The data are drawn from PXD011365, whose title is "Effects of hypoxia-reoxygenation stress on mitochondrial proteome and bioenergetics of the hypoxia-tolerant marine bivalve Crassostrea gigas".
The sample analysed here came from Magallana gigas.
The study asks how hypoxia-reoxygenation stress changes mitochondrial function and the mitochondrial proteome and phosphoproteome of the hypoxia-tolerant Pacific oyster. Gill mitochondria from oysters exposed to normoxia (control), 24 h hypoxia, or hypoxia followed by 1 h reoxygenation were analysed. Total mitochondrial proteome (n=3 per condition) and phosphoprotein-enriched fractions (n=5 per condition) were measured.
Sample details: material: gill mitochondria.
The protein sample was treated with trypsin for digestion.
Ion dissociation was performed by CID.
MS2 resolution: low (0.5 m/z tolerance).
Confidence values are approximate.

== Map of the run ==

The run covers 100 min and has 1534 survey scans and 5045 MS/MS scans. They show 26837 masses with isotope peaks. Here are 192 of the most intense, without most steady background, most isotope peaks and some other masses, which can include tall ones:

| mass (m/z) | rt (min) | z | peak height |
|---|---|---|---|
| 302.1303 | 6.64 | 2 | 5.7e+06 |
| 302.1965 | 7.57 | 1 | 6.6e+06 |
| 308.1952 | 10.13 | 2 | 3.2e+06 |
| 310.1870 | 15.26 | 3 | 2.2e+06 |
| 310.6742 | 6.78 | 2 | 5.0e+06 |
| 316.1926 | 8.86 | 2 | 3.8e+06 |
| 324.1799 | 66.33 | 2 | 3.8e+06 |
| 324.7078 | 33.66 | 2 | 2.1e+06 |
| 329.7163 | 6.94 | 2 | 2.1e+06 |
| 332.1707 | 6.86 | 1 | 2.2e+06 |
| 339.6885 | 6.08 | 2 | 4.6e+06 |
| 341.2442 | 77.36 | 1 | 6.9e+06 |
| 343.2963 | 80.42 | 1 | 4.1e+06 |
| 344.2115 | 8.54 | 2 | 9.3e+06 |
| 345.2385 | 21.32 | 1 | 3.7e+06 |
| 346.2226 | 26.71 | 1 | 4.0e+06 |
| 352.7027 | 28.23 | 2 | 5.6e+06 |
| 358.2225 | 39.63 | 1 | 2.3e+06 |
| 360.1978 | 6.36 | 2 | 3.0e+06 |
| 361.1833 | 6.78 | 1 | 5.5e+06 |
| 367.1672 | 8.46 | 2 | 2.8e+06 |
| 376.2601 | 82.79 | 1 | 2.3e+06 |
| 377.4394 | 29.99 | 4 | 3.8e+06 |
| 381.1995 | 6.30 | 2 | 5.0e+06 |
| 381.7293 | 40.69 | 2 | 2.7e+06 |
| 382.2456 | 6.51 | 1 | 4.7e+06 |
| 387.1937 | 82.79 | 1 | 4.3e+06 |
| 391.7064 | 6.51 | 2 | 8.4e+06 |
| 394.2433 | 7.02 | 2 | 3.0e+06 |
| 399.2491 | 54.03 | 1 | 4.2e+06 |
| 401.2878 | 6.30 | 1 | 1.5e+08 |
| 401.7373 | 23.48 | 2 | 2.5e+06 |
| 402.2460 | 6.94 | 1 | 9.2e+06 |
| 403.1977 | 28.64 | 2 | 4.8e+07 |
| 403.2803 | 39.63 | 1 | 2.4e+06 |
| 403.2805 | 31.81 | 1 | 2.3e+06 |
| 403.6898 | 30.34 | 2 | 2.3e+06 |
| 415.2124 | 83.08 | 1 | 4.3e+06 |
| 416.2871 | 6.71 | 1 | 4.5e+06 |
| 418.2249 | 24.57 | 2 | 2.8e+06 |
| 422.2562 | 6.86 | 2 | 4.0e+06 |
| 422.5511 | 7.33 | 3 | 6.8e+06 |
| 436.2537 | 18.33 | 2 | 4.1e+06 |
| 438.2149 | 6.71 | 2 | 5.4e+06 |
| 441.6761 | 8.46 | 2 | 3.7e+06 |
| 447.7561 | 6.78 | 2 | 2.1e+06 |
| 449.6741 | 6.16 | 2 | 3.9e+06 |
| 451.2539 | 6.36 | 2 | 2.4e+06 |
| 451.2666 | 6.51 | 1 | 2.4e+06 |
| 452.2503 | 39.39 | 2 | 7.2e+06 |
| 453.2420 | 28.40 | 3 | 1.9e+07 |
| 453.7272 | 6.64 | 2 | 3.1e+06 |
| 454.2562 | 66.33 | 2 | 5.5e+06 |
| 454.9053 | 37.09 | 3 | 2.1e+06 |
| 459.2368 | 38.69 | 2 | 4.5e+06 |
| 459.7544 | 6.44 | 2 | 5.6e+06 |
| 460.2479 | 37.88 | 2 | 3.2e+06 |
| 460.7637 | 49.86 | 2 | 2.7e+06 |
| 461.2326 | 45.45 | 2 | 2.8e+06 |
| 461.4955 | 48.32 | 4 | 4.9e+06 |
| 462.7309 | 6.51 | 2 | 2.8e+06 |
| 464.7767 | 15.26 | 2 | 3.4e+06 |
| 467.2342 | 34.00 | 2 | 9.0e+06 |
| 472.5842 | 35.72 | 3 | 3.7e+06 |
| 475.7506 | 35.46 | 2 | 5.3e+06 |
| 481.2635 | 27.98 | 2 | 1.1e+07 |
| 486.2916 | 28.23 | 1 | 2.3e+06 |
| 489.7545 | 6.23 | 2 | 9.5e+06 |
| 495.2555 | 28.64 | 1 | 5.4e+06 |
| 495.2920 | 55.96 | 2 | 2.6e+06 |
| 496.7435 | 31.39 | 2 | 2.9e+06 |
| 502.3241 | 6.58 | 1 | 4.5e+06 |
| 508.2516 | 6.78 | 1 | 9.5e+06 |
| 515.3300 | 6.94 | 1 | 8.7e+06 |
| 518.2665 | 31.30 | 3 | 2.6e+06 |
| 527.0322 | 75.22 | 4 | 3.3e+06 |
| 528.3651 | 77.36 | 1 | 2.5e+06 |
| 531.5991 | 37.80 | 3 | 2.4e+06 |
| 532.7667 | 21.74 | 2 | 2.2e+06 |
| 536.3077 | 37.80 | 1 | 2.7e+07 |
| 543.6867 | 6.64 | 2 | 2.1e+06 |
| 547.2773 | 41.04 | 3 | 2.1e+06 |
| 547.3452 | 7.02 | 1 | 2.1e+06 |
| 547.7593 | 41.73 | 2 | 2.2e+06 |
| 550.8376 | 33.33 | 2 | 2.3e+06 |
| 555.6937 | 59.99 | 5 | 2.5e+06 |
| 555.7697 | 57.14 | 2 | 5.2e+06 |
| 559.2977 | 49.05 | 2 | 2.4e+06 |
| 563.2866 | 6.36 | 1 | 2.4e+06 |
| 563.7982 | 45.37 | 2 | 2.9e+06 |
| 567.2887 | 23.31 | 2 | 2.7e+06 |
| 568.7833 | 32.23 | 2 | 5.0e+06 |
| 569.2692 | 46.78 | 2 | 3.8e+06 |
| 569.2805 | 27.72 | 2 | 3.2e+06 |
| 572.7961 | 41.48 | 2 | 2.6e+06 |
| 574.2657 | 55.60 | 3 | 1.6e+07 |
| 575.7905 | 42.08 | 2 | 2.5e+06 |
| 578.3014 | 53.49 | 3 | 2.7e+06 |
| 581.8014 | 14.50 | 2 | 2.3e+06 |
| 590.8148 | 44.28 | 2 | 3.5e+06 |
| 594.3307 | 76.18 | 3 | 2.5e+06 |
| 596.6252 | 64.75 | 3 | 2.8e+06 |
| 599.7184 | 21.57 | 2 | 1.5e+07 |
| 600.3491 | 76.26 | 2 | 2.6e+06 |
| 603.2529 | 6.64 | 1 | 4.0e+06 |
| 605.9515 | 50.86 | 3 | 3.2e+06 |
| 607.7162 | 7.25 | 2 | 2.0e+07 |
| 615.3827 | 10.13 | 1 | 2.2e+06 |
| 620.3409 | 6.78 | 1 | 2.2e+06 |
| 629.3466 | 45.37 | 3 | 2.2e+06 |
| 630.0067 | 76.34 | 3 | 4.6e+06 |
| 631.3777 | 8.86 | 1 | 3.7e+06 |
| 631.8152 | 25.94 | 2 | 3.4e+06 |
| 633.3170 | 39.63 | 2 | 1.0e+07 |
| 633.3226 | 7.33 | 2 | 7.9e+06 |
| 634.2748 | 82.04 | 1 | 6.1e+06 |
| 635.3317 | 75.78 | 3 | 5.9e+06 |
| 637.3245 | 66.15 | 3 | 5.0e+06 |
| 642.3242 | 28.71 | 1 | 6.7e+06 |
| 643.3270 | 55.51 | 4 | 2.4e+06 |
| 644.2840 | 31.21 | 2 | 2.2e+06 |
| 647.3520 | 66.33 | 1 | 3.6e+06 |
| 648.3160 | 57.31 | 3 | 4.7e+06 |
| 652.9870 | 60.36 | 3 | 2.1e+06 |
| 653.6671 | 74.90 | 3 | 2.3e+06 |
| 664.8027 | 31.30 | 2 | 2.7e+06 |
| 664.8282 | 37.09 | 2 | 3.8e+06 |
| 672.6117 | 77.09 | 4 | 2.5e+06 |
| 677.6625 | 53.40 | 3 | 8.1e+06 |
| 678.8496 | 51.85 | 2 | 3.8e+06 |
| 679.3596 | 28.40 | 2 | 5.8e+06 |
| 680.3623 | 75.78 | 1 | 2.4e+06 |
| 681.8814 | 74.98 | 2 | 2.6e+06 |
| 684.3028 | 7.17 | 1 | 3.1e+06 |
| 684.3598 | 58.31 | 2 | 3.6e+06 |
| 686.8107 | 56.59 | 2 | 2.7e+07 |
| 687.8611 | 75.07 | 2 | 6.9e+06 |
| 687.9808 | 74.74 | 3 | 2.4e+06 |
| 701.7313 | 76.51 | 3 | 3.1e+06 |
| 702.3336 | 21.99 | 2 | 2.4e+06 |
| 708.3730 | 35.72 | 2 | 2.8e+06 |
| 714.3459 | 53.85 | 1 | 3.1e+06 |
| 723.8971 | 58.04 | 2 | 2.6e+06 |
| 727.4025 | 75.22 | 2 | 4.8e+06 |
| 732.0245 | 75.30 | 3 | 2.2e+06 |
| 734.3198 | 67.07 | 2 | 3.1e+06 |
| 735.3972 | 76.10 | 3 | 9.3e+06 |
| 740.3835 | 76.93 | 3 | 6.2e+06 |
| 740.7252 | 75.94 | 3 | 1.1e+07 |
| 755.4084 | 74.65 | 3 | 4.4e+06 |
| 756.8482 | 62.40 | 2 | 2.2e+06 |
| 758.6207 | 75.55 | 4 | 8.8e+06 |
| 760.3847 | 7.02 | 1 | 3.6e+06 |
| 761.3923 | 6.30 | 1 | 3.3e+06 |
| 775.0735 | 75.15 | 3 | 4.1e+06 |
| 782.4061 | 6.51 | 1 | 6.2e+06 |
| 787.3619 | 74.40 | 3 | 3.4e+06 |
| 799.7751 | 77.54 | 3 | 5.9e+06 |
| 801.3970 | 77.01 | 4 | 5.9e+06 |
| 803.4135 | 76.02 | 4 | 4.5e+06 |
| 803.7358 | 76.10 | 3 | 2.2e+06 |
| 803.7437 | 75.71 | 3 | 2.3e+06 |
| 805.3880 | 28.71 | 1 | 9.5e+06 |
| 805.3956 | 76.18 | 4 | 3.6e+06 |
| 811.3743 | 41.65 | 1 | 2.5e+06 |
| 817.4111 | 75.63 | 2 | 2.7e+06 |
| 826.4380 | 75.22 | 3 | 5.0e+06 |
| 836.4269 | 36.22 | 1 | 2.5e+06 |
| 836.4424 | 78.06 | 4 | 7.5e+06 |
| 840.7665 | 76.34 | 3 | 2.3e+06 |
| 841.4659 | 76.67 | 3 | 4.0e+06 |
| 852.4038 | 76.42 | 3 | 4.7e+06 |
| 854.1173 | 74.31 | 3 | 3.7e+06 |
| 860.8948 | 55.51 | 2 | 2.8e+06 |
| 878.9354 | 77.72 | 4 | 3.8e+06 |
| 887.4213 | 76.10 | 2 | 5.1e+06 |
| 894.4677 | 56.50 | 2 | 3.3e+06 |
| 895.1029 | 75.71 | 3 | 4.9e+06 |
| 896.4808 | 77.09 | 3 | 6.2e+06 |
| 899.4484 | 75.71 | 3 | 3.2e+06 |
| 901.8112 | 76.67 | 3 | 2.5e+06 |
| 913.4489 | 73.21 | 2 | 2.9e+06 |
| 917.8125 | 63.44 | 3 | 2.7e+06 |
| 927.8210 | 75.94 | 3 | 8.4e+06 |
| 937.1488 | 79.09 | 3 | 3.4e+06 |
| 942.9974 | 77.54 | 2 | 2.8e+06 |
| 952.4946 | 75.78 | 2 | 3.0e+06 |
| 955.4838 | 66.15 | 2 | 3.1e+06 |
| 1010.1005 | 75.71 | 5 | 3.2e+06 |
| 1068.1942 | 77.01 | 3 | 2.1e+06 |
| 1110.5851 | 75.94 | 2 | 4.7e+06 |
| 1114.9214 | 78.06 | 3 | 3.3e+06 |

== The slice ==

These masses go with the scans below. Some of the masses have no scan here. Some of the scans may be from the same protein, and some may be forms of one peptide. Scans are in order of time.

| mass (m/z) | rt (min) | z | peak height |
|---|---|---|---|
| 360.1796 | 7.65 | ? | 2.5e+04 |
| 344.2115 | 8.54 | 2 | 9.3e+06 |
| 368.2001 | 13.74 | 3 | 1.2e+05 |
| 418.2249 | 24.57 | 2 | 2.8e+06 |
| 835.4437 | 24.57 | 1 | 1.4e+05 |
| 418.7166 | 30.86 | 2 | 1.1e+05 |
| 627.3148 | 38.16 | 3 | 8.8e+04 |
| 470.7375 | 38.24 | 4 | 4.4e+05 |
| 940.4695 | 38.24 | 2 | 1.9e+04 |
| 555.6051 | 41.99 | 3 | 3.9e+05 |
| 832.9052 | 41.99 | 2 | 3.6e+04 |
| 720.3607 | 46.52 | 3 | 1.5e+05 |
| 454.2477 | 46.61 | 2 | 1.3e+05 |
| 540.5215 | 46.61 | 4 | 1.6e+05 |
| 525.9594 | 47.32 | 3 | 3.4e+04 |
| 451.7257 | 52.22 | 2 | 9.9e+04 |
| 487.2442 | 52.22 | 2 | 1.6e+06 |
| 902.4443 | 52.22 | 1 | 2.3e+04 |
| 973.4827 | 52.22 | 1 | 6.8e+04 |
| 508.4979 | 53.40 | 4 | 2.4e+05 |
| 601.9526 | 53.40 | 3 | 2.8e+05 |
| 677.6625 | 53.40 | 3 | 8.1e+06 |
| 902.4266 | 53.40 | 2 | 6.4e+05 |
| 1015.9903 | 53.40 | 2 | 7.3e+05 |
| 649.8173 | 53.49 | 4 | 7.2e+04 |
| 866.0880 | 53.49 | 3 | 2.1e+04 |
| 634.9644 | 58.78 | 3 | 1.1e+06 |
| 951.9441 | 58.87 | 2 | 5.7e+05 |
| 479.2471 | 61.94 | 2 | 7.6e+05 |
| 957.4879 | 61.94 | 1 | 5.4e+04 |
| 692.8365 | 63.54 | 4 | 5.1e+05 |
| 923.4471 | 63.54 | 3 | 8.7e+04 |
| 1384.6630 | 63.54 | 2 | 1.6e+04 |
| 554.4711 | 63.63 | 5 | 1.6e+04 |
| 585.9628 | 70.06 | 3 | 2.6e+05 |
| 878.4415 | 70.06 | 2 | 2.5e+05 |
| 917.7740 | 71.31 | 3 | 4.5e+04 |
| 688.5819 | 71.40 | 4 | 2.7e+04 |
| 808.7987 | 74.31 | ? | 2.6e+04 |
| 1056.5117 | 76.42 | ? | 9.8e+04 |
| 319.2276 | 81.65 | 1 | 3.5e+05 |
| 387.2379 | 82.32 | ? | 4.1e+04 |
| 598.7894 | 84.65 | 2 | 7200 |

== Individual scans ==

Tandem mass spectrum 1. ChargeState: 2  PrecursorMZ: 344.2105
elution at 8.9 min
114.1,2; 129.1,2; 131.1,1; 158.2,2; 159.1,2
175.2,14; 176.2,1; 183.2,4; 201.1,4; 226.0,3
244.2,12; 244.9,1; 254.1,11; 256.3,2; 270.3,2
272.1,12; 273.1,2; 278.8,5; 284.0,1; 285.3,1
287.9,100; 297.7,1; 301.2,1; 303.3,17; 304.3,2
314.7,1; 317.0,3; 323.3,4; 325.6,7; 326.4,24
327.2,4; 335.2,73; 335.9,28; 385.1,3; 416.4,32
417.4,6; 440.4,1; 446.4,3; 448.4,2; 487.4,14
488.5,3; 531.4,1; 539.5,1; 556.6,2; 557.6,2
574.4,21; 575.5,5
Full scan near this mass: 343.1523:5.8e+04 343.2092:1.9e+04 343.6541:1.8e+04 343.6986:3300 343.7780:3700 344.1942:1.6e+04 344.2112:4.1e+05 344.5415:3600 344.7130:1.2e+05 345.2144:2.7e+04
Ions assigned: nothing assigned
Sequence: none found

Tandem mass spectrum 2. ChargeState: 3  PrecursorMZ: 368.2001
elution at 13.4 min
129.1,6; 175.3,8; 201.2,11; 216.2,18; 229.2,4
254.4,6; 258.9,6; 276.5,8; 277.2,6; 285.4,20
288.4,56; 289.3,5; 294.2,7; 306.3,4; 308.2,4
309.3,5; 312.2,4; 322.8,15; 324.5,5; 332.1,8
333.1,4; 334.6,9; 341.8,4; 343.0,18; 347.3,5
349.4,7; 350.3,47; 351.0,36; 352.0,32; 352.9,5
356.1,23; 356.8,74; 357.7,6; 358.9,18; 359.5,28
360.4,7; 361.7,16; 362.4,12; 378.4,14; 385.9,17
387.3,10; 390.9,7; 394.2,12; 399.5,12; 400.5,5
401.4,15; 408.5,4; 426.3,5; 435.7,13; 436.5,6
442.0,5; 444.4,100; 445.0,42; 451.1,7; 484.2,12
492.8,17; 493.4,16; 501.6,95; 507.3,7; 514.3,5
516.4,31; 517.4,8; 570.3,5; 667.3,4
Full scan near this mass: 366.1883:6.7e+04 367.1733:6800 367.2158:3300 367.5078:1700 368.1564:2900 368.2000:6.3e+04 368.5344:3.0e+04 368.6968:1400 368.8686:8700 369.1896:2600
Ions assigned: nothing assigned
Sequence: unidentified

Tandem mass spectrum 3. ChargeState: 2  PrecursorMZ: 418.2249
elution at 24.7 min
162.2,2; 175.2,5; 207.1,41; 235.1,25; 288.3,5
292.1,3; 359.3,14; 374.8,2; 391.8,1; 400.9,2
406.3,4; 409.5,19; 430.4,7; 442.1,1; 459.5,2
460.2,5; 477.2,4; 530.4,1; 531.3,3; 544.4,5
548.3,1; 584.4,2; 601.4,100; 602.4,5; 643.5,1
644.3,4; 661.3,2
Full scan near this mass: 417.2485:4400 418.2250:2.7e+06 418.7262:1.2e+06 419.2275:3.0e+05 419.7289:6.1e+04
Ions assigned: 175.2 [y1], 288.3 [y2], 359.3 [y3], 430.4 [y4], 544.4 [y5], 601.4 [y6], 374.8 [y7++], 235.1 [b2], 292.1 [b3], 406.3 [b4], 477.2 [b5], 548.3 [b6], 661.3 [b7], 584.4 [y6-NH3], 460.2 [b5-NH3], 531.3 [b6-NH3], 644.3 [b7-NH3], 207.1 [a2], 409.5 [prec-H2O++], 602.4 [y6 13C]
Sequence: SFGNAAIR (99%)

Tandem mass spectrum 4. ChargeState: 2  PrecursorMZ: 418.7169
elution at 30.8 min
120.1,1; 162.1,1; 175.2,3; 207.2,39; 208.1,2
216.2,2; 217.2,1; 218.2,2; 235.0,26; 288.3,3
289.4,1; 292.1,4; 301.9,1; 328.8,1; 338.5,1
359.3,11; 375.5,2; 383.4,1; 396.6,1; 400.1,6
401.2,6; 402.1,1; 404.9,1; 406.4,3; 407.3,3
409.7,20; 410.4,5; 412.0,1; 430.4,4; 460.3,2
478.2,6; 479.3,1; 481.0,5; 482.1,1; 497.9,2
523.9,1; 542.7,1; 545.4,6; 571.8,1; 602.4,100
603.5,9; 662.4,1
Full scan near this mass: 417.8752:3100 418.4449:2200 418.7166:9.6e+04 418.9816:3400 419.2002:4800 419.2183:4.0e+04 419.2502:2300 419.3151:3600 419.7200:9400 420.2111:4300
Against scan 3, the neutral mass is about 0.98 Da heavier. Shared peaks include that scan's b2, b3, y1, y2, y3 and y4.
Ions assigned: 175.2 [y1], 288.3 [y2], 359.3 [y3], 430.4 [y4], 545.4 [y5], 602.4 [y6], 375.5 [y7++], 235.0 [b2], 292.1 [b3], 407.3 [b4], 478.2 [b5], 460.3 [b5-H2O], 207.2 [a2], 409.7 [prec-H2O++], 479.3 [b5 13C], 603.5 [y6 13C]
Sequence: SFGN[+0.9840]AAIR (98%)

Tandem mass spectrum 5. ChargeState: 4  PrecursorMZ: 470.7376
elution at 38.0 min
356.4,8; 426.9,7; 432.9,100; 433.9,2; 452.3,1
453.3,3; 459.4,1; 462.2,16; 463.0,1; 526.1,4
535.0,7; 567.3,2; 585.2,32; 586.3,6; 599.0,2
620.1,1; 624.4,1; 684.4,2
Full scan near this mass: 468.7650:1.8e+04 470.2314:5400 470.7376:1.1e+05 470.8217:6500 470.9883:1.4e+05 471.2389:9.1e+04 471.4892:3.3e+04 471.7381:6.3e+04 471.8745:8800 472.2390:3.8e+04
Ions assigned: 535.0 [y9++], 599.0 [y10++], 432.9 [y11+++], 526.1 [y9-H2O++], 453.3 [b4-NH3], 462.2 [b8-H2O++ or y8-NH3++], 585.2 [b5 or b10++]
Sequence: [+42.0106]-SDKPDVKEVESFDKSK (90%)

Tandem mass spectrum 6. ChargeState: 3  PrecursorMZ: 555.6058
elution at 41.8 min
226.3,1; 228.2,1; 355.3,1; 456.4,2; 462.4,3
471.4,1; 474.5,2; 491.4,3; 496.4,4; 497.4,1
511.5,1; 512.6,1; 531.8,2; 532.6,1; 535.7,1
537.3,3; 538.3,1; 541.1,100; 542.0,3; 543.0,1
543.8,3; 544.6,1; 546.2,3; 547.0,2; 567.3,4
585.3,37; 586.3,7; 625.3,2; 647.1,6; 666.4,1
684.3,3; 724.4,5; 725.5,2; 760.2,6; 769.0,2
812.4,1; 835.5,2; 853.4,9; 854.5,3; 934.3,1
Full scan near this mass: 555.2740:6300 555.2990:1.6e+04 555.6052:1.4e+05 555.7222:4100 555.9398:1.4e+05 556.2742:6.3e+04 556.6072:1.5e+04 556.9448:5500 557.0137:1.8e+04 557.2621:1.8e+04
Ions assigned: 496.4 [y4], 625.3 [y5], 724.4 [y6], 853.4 [y7], 491.4 [y8++], 541.1 [y9++], 647.1 [y11++], 684.3 [b6], 812.4 [b7], 567.3 [b5-H2O], 462.4 [b8-H2O++], 585.3 [b5 or b10++], 497.4 [y4 13C], 725.5 [y6 13C], 854.5 [y7 13C]
Sequence: [+42.0106]-SDKPDVKEVESFDK (99%)

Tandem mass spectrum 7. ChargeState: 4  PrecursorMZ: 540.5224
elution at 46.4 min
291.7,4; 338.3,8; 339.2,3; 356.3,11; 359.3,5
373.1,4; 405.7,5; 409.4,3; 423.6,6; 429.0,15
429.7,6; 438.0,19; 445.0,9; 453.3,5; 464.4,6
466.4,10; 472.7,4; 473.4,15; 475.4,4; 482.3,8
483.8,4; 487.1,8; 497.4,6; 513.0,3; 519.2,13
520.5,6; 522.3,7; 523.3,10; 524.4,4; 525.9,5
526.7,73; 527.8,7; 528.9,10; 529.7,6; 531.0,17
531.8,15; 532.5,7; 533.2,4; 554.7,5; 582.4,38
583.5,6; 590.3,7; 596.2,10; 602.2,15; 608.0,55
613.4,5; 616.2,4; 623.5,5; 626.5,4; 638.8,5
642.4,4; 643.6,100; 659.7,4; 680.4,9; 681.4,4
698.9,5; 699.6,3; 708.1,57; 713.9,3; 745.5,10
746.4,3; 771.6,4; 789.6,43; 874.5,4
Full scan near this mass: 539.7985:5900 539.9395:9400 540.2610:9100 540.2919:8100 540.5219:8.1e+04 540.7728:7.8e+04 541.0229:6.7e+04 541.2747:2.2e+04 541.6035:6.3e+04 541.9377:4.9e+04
Ions assigned: 445.0 [y8++], 608.0 [y10++], 643.6 [y11++], 708.1 [y12++], 789.6 [y13++], 602.2 [y15+++], 356.3 [b3], 453.3 [b4], 582.4 [b5], 745.5 [b6], 874.5 [b7], 438.0 [b7++], 473.4 [b8++], 338.3 [b3-H2O], 526.7 [y9++ or y13+++], 583.5 [b5 13C], 746.4 [b6 13C]
Sequence: KNLPEYEAYYAGLNEEKK (99%)

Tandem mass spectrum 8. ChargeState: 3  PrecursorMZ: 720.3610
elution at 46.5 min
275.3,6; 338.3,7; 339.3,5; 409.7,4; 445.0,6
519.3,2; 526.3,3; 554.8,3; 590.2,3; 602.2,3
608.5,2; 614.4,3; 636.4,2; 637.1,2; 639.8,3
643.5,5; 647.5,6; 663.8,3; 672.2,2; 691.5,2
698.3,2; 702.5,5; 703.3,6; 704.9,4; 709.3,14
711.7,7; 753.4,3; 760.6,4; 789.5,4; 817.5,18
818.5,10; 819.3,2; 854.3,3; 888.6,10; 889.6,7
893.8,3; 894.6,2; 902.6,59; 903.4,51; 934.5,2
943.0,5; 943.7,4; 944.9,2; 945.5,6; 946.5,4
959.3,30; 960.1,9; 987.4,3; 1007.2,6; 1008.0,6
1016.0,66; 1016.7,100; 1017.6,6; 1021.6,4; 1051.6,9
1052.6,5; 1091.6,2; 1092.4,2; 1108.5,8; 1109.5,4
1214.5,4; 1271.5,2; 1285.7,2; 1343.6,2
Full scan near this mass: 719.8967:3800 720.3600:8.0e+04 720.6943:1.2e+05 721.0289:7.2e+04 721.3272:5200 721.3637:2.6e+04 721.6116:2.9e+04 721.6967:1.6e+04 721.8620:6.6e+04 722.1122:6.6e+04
Ions assigned: 275.3 [y2], 647.5 [y5], 760.6 [y6], 817.5 [y7], 888.6 [y8], 1051.6 [y9], 526.3 [y9++], 1285.7 [y11], 643.5 [y11++], 789.5 [y13++], 902.6 [y15++], 959.3 [y16++], 1016.0 [y17++], 945.5 [b8], 1108.5 [b9], 554.8 [b9++], 636.4 [b10++], 943.0 [b16++], 338.3 [b3-H2O], 1091.6 [b9-NH3], 818.5 [y7 13C], 889.6 [y8 13C], 946.5 [b8 13C], 1052.6 [y9 13C], 1109.5 [b9 13C]
Sequence: KNLPEYEAYYAGLNEEKK (99%)

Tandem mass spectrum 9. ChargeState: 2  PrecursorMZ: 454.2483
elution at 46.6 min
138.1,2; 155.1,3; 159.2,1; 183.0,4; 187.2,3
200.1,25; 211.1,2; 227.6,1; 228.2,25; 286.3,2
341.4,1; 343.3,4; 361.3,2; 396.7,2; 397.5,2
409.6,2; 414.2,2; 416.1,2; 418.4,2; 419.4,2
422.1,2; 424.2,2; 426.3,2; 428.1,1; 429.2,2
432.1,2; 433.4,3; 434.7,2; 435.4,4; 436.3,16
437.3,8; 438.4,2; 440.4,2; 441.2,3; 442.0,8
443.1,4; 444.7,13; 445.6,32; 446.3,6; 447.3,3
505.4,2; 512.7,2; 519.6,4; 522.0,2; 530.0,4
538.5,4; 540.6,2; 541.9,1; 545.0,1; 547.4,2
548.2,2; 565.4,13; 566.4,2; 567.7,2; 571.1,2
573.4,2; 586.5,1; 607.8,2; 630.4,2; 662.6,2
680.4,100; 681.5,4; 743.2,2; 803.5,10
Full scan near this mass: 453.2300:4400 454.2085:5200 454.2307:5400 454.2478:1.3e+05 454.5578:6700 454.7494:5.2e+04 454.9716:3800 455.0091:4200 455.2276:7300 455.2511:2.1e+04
Ions assigned: 361.3 [y3], 565.4 [y5], 680.4 [y6], 228.2 [b2], 211.1 [b2-NH3], 630.4 [b6-H2O], 200.1 [a2], 445.6 [prec-H2O++], 566.4 [y5 13C], 681.5 [y6 13C]
Sequence: NLDGFTIK (60%); or none of these (40%)

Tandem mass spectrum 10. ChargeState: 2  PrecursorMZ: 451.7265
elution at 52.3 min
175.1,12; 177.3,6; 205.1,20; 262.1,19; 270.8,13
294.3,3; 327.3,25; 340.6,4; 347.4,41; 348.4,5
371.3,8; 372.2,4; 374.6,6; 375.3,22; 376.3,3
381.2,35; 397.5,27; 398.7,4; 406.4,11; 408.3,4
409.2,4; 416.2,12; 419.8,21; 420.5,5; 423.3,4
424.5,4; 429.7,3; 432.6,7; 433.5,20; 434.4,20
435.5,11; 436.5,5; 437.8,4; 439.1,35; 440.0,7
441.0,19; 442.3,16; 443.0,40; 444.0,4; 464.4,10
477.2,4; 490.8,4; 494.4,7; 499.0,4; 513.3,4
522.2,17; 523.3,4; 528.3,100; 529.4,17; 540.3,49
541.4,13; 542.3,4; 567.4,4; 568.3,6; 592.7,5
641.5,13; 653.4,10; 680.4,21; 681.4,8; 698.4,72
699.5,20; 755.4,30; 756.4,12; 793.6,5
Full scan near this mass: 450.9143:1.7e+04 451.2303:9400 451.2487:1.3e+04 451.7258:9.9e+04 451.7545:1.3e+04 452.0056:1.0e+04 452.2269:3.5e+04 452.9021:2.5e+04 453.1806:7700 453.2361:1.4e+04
Ions assigned: 381.2 [y3], 528.3 [y4], 641.5 [y5], 698.4 [y6], 755.4 [y7], 205.1 [b2], 262.1 [b3], 375.3 [b4], 522.2 [b5], 756.4 [b7], 680.4 [y6-H2O], 443.0 [prec-H2O++], 376.3 [b4 13C], 523.3 [b5 13C], 529.4 [y4 13C], 699.5 [y6 13C]
Sequence: FGGLFSM[+15.9949]K (99%)

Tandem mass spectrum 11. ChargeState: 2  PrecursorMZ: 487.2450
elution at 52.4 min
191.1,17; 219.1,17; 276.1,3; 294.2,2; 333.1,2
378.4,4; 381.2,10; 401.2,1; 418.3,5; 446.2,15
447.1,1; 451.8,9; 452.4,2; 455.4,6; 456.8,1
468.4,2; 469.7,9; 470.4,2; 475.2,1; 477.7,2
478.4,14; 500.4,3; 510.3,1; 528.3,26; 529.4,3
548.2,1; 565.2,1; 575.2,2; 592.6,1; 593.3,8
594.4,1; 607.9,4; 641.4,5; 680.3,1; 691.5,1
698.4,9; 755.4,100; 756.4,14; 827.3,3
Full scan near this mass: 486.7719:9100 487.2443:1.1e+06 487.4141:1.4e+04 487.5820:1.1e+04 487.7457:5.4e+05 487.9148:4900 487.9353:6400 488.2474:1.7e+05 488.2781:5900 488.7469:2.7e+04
Against scan 10, this peptide measures about 71.04 Da heavier. The two peak together, so the shorter may have broken off the longer in the ion source. Shared peaks include that scan's y3, y4, y5, y6 and y7. Moved by the same mass: that scan's b3 to 333.1 (b4 here), b4 to 446.2 (b5 here), b5 to 593.3 (b6 here), b7 to 827.3 (b8 here).
Ions assigned: 381.2 [y3], 528.3 [y4], 641.4 [y5], 698.4 [y6], 755.4 [y7], 378.4 [y7++], 451.8 [y8++], 219.1 [b2], 333.1 [b4], 446.2 [b5], 593.3 [b6], 827.3 [b8], 191.1 [a2], 418.3 [a5], 478.4 [prec-H2O++], 447.1 [b5 13C], 529.4 [y4 13C], 594.4 [b6 13C], 756.4 [y7 13C]
Sequence: AFGGLFSM[+15.9949]K (99%)

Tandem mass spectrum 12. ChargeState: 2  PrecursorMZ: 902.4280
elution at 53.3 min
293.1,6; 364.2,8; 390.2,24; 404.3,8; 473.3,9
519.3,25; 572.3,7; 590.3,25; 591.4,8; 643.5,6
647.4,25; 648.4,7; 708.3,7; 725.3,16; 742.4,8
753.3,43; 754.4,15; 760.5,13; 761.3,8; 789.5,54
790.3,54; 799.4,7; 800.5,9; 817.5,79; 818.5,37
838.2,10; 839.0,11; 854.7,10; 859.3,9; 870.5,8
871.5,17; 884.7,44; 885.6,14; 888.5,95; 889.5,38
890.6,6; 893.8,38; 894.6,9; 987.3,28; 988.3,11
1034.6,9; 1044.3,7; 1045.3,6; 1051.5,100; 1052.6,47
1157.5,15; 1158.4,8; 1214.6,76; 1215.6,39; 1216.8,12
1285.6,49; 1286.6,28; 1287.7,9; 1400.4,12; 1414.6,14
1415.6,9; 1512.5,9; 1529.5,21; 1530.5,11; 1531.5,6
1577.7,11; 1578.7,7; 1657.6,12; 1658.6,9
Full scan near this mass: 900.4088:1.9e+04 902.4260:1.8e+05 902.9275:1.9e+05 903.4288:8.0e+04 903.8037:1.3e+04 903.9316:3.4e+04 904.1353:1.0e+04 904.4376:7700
Against scan 7, the neutral mass is about 355.22 Da lighter. Shared peaks include that scan's y11++, y12++ and y13++. Moved by the same mass: scan 7's b6 to 390.2 (b3 here), b7 to 519.3 (b4 here).
Ions assigned: 404.3 [y3], 647.4 [y5], 760.5 [y6], 817.5 [y7], 888.5 [y8], 1051.5 [y9], 1214.6 [y10], 1285.6 [y11], 643.5 [y11++], 1414.6 [y12], 708.3 [y12++], 1577.7 [y13], 789.5 [y13++], 390.2 [b3], 519.3 [b4], 590.3 [b5], 753.3 [b6], 987.3 [b8], 1044.3 [b9], 1157.5 [b10], 742.4 [y6-H2O], 799.4 [y7-H2O], 800.5 [y7-NH3], 870.5 [y8-H2O], 871.5 [y8-NH3], 1034.6 [y9-NH3], 572.3 [b5-H2O], 725.3 [a6], 893.8 [prec-H2O++], 591.4 [b5 13C], 648.4 [y5 13C], 754.4 [b6 13C], 761.3 [y6 13C], 818.5 [y7 13C], 889.5 [y8 13C], 988.3 [b8 13C], 1045.3 [b9 13C], 1052.6 [y9 13C], 1158.4 [b10 13C], 1215.6 [y10 13C], 1286.6 [y11 13C], 1415.6 [y12 13C], 1578.7 [y13 13C]
Sequence: PEYEAYYAGLNEEKK (99%)

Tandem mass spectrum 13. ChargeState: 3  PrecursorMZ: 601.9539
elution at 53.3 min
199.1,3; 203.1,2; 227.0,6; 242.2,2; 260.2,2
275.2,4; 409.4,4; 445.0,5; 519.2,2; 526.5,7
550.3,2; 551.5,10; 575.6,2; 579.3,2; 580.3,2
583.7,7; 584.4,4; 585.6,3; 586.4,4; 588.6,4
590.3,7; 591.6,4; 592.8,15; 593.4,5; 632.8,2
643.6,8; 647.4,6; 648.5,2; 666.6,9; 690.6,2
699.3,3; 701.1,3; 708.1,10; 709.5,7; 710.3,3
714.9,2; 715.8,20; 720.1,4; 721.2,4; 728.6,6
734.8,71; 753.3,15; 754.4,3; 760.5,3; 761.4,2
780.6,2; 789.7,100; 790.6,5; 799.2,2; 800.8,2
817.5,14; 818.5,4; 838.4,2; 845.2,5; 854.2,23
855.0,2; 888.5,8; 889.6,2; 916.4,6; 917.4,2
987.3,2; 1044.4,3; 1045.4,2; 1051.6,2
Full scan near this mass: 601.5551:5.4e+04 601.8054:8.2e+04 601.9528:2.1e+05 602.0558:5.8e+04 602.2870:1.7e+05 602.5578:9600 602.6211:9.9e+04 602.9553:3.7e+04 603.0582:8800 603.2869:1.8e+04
Same neutral mass as scan 12, in a different charge state and at about the same time. The peaks in common include that scan's y5, y6, y7, y8, y9, y11++, y12++ and y13++.
Ions assigned: 275.2 [y2], 647.4 [y5], 760.5 [y6], 817.5 [y7], 409.4 [y7++], 888.5 [y8], 445.0 [y8++], 1051.6 [y9], 643.6 [y11++], 708.1 [y12++], 789.7 [y13++], 854.2 [y14++], 227.0 [b2], 519.2 [b4], 590.3 [b5], 753.3 [b6], 916.4 [b7], 1044.4 [b9], 579.3 [b10++], 199.1 [a2], 648.5 [y5 13C], 754.4 [b6 13C], 818.5 [y7 13C], 889.6 [y8 13C], 917.4 [b7 13C], 1045.4 [b9 13C]
Sequence: PEYEAYYAGLNEEKK (99%)

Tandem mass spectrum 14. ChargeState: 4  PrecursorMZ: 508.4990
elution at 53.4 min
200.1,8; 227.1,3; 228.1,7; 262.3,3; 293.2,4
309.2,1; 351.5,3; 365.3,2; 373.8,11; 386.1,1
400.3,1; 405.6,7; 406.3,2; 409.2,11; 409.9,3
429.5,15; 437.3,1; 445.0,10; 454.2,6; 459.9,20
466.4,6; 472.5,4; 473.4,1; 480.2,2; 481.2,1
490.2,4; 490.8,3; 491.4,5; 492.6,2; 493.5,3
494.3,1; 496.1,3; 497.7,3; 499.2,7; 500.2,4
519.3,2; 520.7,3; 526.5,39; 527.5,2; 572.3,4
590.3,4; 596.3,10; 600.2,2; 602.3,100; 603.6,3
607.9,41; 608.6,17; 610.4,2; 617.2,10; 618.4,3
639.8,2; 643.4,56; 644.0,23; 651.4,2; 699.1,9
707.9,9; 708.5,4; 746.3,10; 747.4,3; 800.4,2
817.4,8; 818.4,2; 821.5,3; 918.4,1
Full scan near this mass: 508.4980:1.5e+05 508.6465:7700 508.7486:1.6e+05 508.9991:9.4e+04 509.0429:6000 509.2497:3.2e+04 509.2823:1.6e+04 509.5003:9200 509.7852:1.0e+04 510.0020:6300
Against scan 7, the neutral mass is about 128.09 Da lighter. The peaks in common include that scan's y8++, y11++, y12++ and y15+++. Moved by the same mass, divided by the ion's charge: that scan's b3 to 228.1 (b2 here), b5 to 454.2 (b4 here), b6 to 617.2 (b5 here), b7 to 746.3 (b6 here), b7++ to 373.8 (b6++ here).
Ions assigned: 445.0 [y8++], 526.5 [y9++], 643.4 [y11++], 429.5 [y11+++], 707.9 [y12++], 602.3 [y15+++], 228.1 [b2], 454.2 [b4], 617.2 [b5], 746.3 [b6], 373.8 [b6++], 490.8 [b8++], 572.3 [b9++], 200.1 [a2], 409.2 [y7++ or b7++], 607.9 [y10++ or b10++], 817.4 [b7 or y7], 618.4 [b5 13C], 747.4 [b6 13C]
Sequence: NLPEYEAYYAGLNEEKK (99%)

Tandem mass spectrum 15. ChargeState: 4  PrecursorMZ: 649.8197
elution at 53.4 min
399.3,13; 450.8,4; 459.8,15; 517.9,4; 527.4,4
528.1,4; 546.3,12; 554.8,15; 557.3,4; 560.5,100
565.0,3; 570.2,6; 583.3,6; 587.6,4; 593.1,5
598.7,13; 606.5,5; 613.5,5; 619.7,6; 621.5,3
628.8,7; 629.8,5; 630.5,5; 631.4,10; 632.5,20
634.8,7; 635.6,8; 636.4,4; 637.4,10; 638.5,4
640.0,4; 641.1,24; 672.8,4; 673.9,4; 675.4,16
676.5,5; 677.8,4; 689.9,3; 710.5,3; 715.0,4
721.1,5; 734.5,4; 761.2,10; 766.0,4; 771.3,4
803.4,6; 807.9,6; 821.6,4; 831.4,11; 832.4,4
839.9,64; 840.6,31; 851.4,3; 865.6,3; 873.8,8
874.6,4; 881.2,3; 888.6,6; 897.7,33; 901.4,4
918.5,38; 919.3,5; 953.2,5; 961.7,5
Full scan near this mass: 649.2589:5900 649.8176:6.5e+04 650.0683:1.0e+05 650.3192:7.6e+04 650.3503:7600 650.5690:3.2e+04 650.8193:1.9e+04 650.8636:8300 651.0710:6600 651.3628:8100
Ions assigned: 839.9 [y14++], 560.5 [y14+++], 897.7 [y15++], 598.7 [y15+++], 399.3 [b3], 546.3 [b4], 675.4 [b5], 803.4 [b6], 918.5 [b7], 459.8 [b7++], 831.4 [y14-NH3++ or y14-H2O++], 676.5 [b5 13C]
Sequence: RIEFEQDPNNQIM[+15.9949]VTEDFAKR (99%)

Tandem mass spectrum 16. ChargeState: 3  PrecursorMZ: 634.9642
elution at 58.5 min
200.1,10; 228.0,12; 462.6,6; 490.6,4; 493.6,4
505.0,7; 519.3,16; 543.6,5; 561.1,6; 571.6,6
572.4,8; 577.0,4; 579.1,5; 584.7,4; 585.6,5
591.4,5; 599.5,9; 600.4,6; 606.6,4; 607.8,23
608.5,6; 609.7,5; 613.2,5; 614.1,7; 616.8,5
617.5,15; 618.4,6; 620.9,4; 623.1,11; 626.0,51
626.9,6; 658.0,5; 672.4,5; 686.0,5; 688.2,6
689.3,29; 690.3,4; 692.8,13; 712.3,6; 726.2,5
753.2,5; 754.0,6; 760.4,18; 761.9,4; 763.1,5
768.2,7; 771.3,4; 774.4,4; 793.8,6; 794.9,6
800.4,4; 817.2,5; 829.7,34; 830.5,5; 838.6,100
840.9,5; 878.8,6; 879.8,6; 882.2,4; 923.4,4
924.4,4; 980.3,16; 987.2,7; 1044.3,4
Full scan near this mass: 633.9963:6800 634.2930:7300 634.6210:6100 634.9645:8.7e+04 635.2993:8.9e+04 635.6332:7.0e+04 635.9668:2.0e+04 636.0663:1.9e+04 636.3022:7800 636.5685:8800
Ions assigned: 519.3 [y4], 689.3 [y6], 760.4 [y7], 923.4 [y8], 838.6 [y14++], 228.0 [b2], 617.5 [b5], 980.3 [b8], 607.8 [b10++], 692.8 [b12++], 200.1 [a2], 829.7 [y14-H2O++ or y14-NH3++], 618.4 [b5 13C], 690.3 [y6 13C]
Sequence: NLPEYEAYYAGLNEEK (99%)

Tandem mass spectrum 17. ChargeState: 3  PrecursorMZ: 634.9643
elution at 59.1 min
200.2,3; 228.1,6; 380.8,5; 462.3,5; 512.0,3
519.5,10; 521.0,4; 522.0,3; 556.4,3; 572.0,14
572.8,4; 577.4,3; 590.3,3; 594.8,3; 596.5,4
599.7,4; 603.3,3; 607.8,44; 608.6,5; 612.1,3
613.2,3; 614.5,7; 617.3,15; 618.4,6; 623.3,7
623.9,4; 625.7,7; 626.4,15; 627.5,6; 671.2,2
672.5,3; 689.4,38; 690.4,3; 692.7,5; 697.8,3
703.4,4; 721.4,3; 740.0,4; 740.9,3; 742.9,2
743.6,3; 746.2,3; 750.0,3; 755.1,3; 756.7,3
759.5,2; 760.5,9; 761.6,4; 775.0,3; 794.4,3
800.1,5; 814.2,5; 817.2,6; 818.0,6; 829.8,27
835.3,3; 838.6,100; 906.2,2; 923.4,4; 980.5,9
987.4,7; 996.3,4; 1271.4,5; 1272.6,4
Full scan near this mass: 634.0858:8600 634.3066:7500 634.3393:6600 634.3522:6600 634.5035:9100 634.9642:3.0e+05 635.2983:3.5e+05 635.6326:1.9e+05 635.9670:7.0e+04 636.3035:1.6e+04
The same precursor as scan 16. Recurring here: that scan's b5, b8, b10++, y4, y6, y7, y8 and y14++.
Ions assigned: 519.5 [y4], 689.4 [y6], 760.5 [y7], 923.4 [y8], 462.3 [y8++], 838.6 [y14++], 228.1 [b2], 617.3 [b5], 980.5 [b8], 572.0 [b9++], 607.8 [b10++], 750.0 [b13++], 200.2 [a2], 829.8 [y14-H2O++ or y14-NH3++], 618.4 [b5 13C], 690.4 [y6 13C], 761.6 [y7 13C]
Sequence: NLPEYEAYYAGLNEEK (99%)

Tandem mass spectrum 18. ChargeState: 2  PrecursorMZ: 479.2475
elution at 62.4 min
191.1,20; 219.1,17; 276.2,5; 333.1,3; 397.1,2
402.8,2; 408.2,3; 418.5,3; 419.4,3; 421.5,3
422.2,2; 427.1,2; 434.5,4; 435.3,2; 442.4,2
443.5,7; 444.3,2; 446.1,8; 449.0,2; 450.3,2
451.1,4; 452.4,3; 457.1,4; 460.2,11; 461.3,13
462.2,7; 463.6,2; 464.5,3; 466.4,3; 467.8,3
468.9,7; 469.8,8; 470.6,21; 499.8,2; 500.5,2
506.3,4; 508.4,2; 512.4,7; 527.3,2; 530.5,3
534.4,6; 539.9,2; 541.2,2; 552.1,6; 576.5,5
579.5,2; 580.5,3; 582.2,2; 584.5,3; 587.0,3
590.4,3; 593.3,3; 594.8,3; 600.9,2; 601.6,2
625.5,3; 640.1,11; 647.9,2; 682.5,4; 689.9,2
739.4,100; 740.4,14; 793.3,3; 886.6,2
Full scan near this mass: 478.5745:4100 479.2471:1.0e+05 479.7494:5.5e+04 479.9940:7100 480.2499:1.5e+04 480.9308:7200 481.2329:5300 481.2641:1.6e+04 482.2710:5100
Against scan 11, this peptide measures about 16.00 Da lighter. Shared peaks include that scan's b2, b5 and b6. Shifted by that mass: scan 11's y4 to 512.4, y5 to 625.5, y6 to 682.5, y7 to 739.4.
Ions assigned: 512.4 [y4], 625.5 [y5], 682.5 [y6], 739.4 [y7], 886.6 [y8], 219.1 [b2], 276.2 [b3], 446.1 [b5], 593.3 [b6], 793.3 [b8-H2O], 191.1 [a2], 470.6 [prec-H2O++], 740.4 [y7 13C]
Sequence: AFGGLFSMK (99%)

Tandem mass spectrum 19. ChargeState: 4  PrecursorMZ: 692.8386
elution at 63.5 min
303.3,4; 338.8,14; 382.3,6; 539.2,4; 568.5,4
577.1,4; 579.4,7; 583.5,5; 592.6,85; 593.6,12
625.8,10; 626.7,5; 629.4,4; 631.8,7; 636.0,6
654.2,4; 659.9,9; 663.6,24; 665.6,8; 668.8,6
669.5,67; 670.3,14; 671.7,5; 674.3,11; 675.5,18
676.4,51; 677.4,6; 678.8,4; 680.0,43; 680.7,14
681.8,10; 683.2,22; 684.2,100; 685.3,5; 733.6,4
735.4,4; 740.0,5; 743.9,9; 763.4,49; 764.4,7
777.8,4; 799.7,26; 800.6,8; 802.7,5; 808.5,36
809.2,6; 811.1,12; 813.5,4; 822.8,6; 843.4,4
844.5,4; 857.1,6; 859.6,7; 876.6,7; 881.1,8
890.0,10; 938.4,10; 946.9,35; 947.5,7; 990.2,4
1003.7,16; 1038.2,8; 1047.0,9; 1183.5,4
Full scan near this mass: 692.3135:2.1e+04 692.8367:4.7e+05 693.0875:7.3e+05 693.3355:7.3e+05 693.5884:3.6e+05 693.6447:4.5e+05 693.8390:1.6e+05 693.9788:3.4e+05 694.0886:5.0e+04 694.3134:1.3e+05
Ions assigned: 303.3 [y2], 579.4 [y4], 676.4 [y5], 338.8 [y5++], 763.4 [y6], 382.3 [y6++], 876.6 [y7], 674.3 [b5], 1183.5 [b10], 592.6 [b10++], 743.9 [b13++], 808.5 [b14++], 890.0 [b15++], 946.9 [b16++], 1003.7 [b17++], 669.5 [b17+++], 1047.0 [b18++], 799.7 [b14-H2O++], 1038.2 [b18-H2O++], 881.1 [b15-H2O++ or y22+++], 938.4 [b16-H2O++ or b16-NH3++], 677.4 [y5 13C], 764.4 [y6 13C]
Sequence: QFHNM[+15.9949]KPNAVGFVEYNLSPFEQR (98%)

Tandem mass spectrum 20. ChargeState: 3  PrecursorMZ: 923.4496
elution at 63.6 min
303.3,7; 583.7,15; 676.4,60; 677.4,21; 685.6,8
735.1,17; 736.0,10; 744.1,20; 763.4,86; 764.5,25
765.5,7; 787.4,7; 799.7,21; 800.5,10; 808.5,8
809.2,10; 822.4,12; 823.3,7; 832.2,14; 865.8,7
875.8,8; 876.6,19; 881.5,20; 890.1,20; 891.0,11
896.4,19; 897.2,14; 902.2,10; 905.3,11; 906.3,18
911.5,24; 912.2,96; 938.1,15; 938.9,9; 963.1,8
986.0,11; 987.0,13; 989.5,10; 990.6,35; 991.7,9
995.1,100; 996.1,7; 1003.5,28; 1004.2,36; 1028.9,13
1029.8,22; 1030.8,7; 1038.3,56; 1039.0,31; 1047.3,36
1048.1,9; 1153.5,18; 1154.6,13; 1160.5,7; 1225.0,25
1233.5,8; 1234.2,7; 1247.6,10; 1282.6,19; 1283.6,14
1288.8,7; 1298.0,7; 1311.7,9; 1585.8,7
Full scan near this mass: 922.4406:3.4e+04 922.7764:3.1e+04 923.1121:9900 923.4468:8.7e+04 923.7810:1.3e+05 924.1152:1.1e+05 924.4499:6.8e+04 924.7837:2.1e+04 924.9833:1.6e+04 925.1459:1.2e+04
The same neutral mass as scan 19, in a different charge state and at about the same time. Shared peaks include that scan's b14++, b15++, b17++, b18++, y2, y5, y6 and y7.
Ions assigned: 303.3 [y2], 676.4 [y5], 763.4 [y6], 876.6 [y7], 990.6 [y8], 1282.6 [y10], 1585.8 [y13], 1247.6 [y21++], 832.2 [y21+++], 744.1 [b13++], 808.5 [b14++], 890.1 [b15++], 1003.5 [b17++], 1047.3 [b18++], 1233.5 [b21++], 1298.0 [b22++], 865.8 [b22+++], 1311.7 [y22-H2O++], 685.6 [b12-H2O++], 735.1 [b13-H2O++], 799.7 [b14-H2O++], 938.1 [b16-H2O++], 1038.3 [b18-H2O++], 1288.8 [b22-H2O++], 677.4 [y5 13C], 764.5 [y6 13C], 991.7 [y8 13C], 1283.6 [y10 13C]
Sequence: QFHNM[+15.9949]KPNAVGFVEYNLSPFEQR (99%)

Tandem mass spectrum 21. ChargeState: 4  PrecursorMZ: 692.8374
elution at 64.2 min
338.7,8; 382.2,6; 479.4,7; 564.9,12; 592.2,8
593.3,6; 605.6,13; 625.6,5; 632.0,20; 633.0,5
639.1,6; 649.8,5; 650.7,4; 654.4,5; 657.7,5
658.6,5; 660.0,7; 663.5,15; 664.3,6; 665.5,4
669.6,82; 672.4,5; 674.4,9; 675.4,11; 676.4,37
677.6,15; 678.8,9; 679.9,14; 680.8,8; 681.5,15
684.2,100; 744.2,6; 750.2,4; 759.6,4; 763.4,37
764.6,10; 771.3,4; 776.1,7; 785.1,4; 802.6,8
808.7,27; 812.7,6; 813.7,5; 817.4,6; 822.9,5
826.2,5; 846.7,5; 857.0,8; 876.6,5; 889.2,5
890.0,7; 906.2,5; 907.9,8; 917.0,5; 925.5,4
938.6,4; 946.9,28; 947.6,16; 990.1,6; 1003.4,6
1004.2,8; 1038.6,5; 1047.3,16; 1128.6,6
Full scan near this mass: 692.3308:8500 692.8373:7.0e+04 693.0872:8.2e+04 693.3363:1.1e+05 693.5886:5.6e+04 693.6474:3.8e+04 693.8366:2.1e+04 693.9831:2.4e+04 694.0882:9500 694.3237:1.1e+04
The same precursor as scan 19. Recurring here: scan 19's b14++, b15++, b16++, b17+++, b18++, y5, y6 and y7.
Ions assigned: 676.4 [y5], 763.4 [y6], 876.6 [y7], 674.4 [b5], 802.6 [b6], 744.2 [b13++], 808.7 [b14++], 890.0 [b15++], 946.9 [b16++], 632.0 [b16+++], 669.6 [b17+++], 1047.3 [b18++], 764.6 [y6 13C]
Sequence: QFHNM[+15.9949]KPNAVGFVEYNLSPFEQR (98%)

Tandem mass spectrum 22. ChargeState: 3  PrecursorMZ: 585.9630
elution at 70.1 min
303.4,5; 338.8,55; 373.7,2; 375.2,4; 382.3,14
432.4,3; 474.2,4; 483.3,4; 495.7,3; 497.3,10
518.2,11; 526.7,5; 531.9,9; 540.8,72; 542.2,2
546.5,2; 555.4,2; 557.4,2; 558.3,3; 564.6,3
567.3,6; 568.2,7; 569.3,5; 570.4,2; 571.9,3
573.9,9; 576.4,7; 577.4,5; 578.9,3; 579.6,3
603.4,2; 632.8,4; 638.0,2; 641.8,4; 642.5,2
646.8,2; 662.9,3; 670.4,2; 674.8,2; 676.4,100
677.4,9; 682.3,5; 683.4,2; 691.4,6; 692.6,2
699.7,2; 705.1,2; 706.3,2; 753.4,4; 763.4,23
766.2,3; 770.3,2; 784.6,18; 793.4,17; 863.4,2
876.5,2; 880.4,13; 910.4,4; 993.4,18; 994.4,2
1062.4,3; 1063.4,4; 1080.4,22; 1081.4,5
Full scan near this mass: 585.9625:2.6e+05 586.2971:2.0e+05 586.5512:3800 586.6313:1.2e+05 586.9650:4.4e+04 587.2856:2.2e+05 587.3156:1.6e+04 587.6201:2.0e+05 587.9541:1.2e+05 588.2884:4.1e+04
Compared with scan 21, the neutral mass is about 1012.45 Da lighter. Recurring here: that scan's y5, y6 and y7. Shifted by that mass, divided by the ion's charge: scan 21's b18++ to 540.8 (b10++ here).
Ions assigned: 303.4 [y2], 676.4 [y5], 338.8 [y5++], 763.4 [y6], 382.3 [y6++], 876.5 [y7], 495.7 [y8++], 641.8 [y10++], 691.4 [y11++], 793.4 [y13++], 375.2 [b4], 474.2 [b5], 603.4 [b6], 880.4 [b8], 993.4 [b9], 497.3 [b9++], 1080.4 [b10], 540.8 [b10++], 662.9 [b12++], 784.6 [y13-H2O++], 531.9 [b10-H2O++], 677.4 [y5 13C], 994.4 [b9 13C], 1081.4 [b10 13C]
Sequence: AVGFVEYNLSPFEQR (99%)

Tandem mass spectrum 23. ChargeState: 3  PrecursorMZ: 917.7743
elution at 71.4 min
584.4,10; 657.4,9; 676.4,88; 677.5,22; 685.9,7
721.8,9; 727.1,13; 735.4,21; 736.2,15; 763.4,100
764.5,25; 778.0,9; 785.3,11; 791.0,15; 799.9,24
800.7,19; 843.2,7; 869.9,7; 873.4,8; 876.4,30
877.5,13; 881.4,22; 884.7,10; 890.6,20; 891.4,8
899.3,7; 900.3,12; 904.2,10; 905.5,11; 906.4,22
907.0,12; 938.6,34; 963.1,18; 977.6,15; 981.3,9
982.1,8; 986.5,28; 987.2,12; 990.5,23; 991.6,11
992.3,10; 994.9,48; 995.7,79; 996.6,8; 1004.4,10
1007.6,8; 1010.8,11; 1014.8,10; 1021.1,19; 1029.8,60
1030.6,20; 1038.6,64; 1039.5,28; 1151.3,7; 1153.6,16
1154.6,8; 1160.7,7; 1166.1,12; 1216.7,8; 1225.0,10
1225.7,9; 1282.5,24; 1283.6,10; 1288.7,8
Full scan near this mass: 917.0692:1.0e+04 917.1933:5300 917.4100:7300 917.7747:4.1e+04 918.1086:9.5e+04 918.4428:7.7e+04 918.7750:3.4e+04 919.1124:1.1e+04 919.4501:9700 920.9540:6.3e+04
Relative to scan 21, this peptide measures about 17.02 Da lighter. Shared peaks include that scan's y5, y6 and y7. Shifted by that mass, divided by the ion's charge: scan 21's b5 to 657.4, b6 to 785.3, b13++ to 735.4, b14++ to 799.9, b15++ to 881.4.
Ions assigned: 676.4 [y5], 763.4 [y6], 876.4 [y7], 990.5 [y8], 1153.6 [y9], 1282.5 [y10], 843.2 [y14++], 657.4 [b5], 785.3 [b6], 685.9 [b12++], 735.4 [b13++], 799.9 [b14++], 881.4 [b15++], 938.6 [b16++], 994.9 [b17++], 1038.6 [b18++], 1160.7 [b20++], 1225.0 [b21++], 1029.8 [b18-H2O++], 677.5 [y5 13C], 764.5 [y6 13C], 877.5 [y7 13C], 991.6 [y8 13C], 1154.6 [y9 13C], 1283.6 [y10 13C]
Sequence: [-17.0265]-QFHNM[+15.9949]KPNAVGFVEYNLSPFEQR (99%)

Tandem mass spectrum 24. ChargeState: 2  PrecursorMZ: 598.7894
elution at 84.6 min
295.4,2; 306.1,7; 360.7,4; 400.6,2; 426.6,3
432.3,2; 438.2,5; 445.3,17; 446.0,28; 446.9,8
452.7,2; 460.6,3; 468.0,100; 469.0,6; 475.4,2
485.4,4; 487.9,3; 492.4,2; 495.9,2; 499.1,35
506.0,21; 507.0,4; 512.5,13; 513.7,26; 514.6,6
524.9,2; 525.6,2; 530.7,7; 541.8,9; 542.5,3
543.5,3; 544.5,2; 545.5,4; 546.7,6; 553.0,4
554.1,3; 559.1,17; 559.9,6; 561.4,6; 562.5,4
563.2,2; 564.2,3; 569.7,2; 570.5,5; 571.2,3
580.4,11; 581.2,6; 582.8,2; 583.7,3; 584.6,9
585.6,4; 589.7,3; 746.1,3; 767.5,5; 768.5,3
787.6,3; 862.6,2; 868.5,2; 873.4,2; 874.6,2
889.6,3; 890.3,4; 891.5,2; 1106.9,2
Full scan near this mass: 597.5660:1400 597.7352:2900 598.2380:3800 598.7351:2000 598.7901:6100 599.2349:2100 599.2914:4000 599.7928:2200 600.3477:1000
Ions assigned: nothing assigned
Sequence: unknown

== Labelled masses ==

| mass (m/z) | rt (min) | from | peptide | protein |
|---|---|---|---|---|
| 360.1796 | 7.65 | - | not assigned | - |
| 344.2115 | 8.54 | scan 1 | not assigned | - |
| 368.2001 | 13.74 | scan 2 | not assigned | - |
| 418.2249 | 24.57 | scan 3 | SFGNAAIR | Cytochrome b-c1 complex subunit 8 (A0A8W8MVG7) |
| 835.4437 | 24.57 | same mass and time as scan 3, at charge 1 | SFGNAAIR | Cytochrome b-c1 complex subunit 8 (A0A8W8MVG7) |
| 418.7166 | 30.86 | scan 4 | SFGN[+0.9840]AAIR | Cytochrome b-c1 complex subunit 8 (A0A8W8MVG7) |
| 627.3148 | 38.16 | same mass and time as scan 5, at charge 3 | [+42.0106]-SDKPDVKEVESFDKSK | leucine--tRNA ligase (A0A8W8L0W1) |
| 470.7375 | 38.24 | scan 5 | [+42.0106]-SDKPDVKEVESFDKSK | leucine--tRNA ligase (A0A8W8L0W1) |
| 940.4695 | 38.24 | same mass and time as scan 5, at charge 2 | [+42.0106]-SDKPDVKEVESFDKSK | leucine--tRNA ligase (A0A8W8L0W1) |
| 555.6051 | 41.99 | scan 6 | [+42.0106]-SDKPDVKEVESFDK | leucine--tRNA ligase (A0A8W8L0W1) |
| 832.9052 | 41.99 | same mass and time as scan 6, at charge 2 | [+42.0106]-SDKPDVKEVESFDK | leucine--tRNA ligase (A0A8W8L0W1) |
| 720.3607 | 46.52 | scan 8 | KNLPEYEAYYAGLNEEKK | Cytochrome b-c1 complex subunit 8 (A0A8W8MVG7) |
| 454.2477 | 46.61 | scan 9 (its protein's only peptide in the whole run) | NLDGFTIK (uncertain) | Uncharacterized protein (A0A8W8HQF7), if the peptide is right (rests on one peptide) |
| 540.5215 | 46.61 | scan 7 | KNLPEYEAYYAGLNEEKK | Cytochrome b-c1 complex subunit 8 (A0A8W8MVG7) |
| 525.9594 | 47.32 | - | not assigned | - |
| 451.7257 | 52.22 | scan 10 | FGGLFSM[+15.9949]K | Cytochrome b-c1 complex subunit 8 (A0A8W8MVG7) |
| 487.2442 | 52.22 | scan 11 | AFGGLFSM[+15.9949]K | Cytochrome b-c1 complex subunit 8 (A0A8W8MVG7) |
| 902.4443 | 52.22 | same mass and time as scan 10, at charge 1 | FGGLFSM[+15.9949]K | Cytochrome b-c1 complex subunit 8 (A0A8W8MVG7) |
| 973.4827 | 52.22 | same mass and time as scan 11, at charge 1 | AFGGLFSM[+15.9949]K | Cytochrome b-c1 complex subunit 8 (A0A8W8MVG7) |
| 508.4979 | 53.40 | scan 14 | NLPEYEAYYAGLNEEKK | Cytochrome b-c1 complex subunit 8 (A0A8W8MVG7) |
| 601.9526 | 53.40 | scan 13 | PEYEAYYAGLNEEKK | Cytochrome b-c1 complex subunit 8 (A0A8W8MVG7) |
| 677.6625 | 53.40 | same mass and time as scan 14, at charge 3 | NLPEYEAYYAGLNEEKK | Cytochrome b-c1 complex subunit 8 (A0A8W8MVG7) |
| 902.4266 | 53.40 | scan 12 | PEYEAYYAGLNEEKK | Cytochrome b-c1 complex subunit 8 (A0A8W8MVG7) |
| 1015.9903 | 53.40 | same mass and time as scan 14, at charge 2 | NLPEYEAYYAGLNEEKK | Cytochrome b-c1 complex subunit 8 (A0A8W8MVG7) |
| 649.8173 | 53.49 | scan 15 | RIEFEQDPNNQIM[+15.9949]VTEDFAKR | Coiled-coil-helix-coiled-coil-helix domain-containing protein 3, mitochondrial (A0A8W8MPJ6) |
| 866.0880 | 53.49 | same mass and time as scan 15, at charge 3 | RIEFEQDPNNQIM[+15.9949]VTEDFAKR | Coiled-coil-helix-coiled-coil-helix domain-containing protein 3, mitochondrial (A0A8W8MPJ6) |
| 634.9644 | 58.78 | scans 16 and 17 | NLPEYEAYYAGLNEEK | Cytochrome b-c1 complex subunit 8 (A0A8W8MVG7) |
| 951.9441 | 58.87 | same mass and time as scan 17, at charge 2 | NLPEYEAYYAGLNEEK | Cytochrome b-c1 complex subunit 8 (A0A8W8MVG7) |
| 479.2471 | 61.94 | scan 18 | AFGGLFSMK | Cytochrome b-c1 complex subunit 8 (A0A8W8MVG7) |
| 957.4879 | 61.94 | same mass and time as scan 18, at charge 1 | AFGGLFSMK | Cytochrome b-c1 complex subunit 8 (A0A8W8MVG7) |
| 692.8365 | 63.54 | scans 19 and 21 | QFHNM[+15.9949]KPNAVGFVEYNLSPFEQR | Cytochrome b-c1 complex subunit 8 (A0A8W8MVG7) |
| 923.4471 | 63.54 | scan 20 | QFHNM[+15.9949]KPNAVGFVEYNLSPFEQR | Cytochrome b-c1 complex subunit 8 (A0A8W8MVG7) |
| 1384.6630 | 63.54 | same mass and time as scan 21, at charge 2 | QFHNM[+15.9949]KPNAVGFVEYNLSPFEQR | Cytochrome b-c1 complex subunit 8 (A0A8W8MVG7) |
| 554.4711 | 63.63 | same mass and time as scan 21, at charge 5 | QFHNM[+15.9949]KPNAVGFVEYNLSPFEQR | Cytochrome b-c1 complex subunit 8 (A0A8W8MVG7) |
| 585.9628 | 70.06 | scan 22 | AVGFVEYNLSPFEQR | Cytochrome b-c1 complex subunit 8 (A0A8W8MVG7) |
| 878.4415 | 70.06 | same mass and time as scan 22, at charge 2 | AVGFVEYNLSPFEQR | Cytochrome b-c1 complex subunit 8 (A0A8W8MVG7) |
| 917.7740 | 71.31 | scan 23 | [-17.0265]-QFHNM[+15.9949]KPNAVGFVEYNLSPFEQR | Cytochrome b-c1 complex subunit 8 (A0A8W8MVG7) |
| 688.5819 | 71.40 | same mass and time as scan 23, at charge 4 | [-17.0265]-QFHNM[+15.9949]KPNAVGFVEYNLSPFEQR | Cytochrome b-c1 complex subunit 8 (A0A8W8MVG7) |
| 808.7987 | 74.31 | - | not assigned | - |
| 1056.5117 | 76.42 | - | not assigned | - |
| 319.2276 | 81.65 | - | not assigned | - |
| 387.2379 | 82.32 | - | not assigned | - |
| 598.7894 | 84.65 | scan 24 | not assigned | - |

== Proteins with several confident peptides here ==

- Scans 3, 4, 7, 8, 10, 11, 12, 13, 14, 16, 17, 18, 19, 20, 21, 22 and 23: 9 peptides of Cytochrome b-c1 complex subunit 8 (A0A8W8MVG7, Magallana gigas). These scans cover residues 17-56 and 88-105 of its 105 residues.
- Scans 5 and 6: 2 peptides of leucine--tRNA ligase (A0A8W8L0W1, Magallana gigas). These scans cover residues 1179-1194 of its 1218 residues.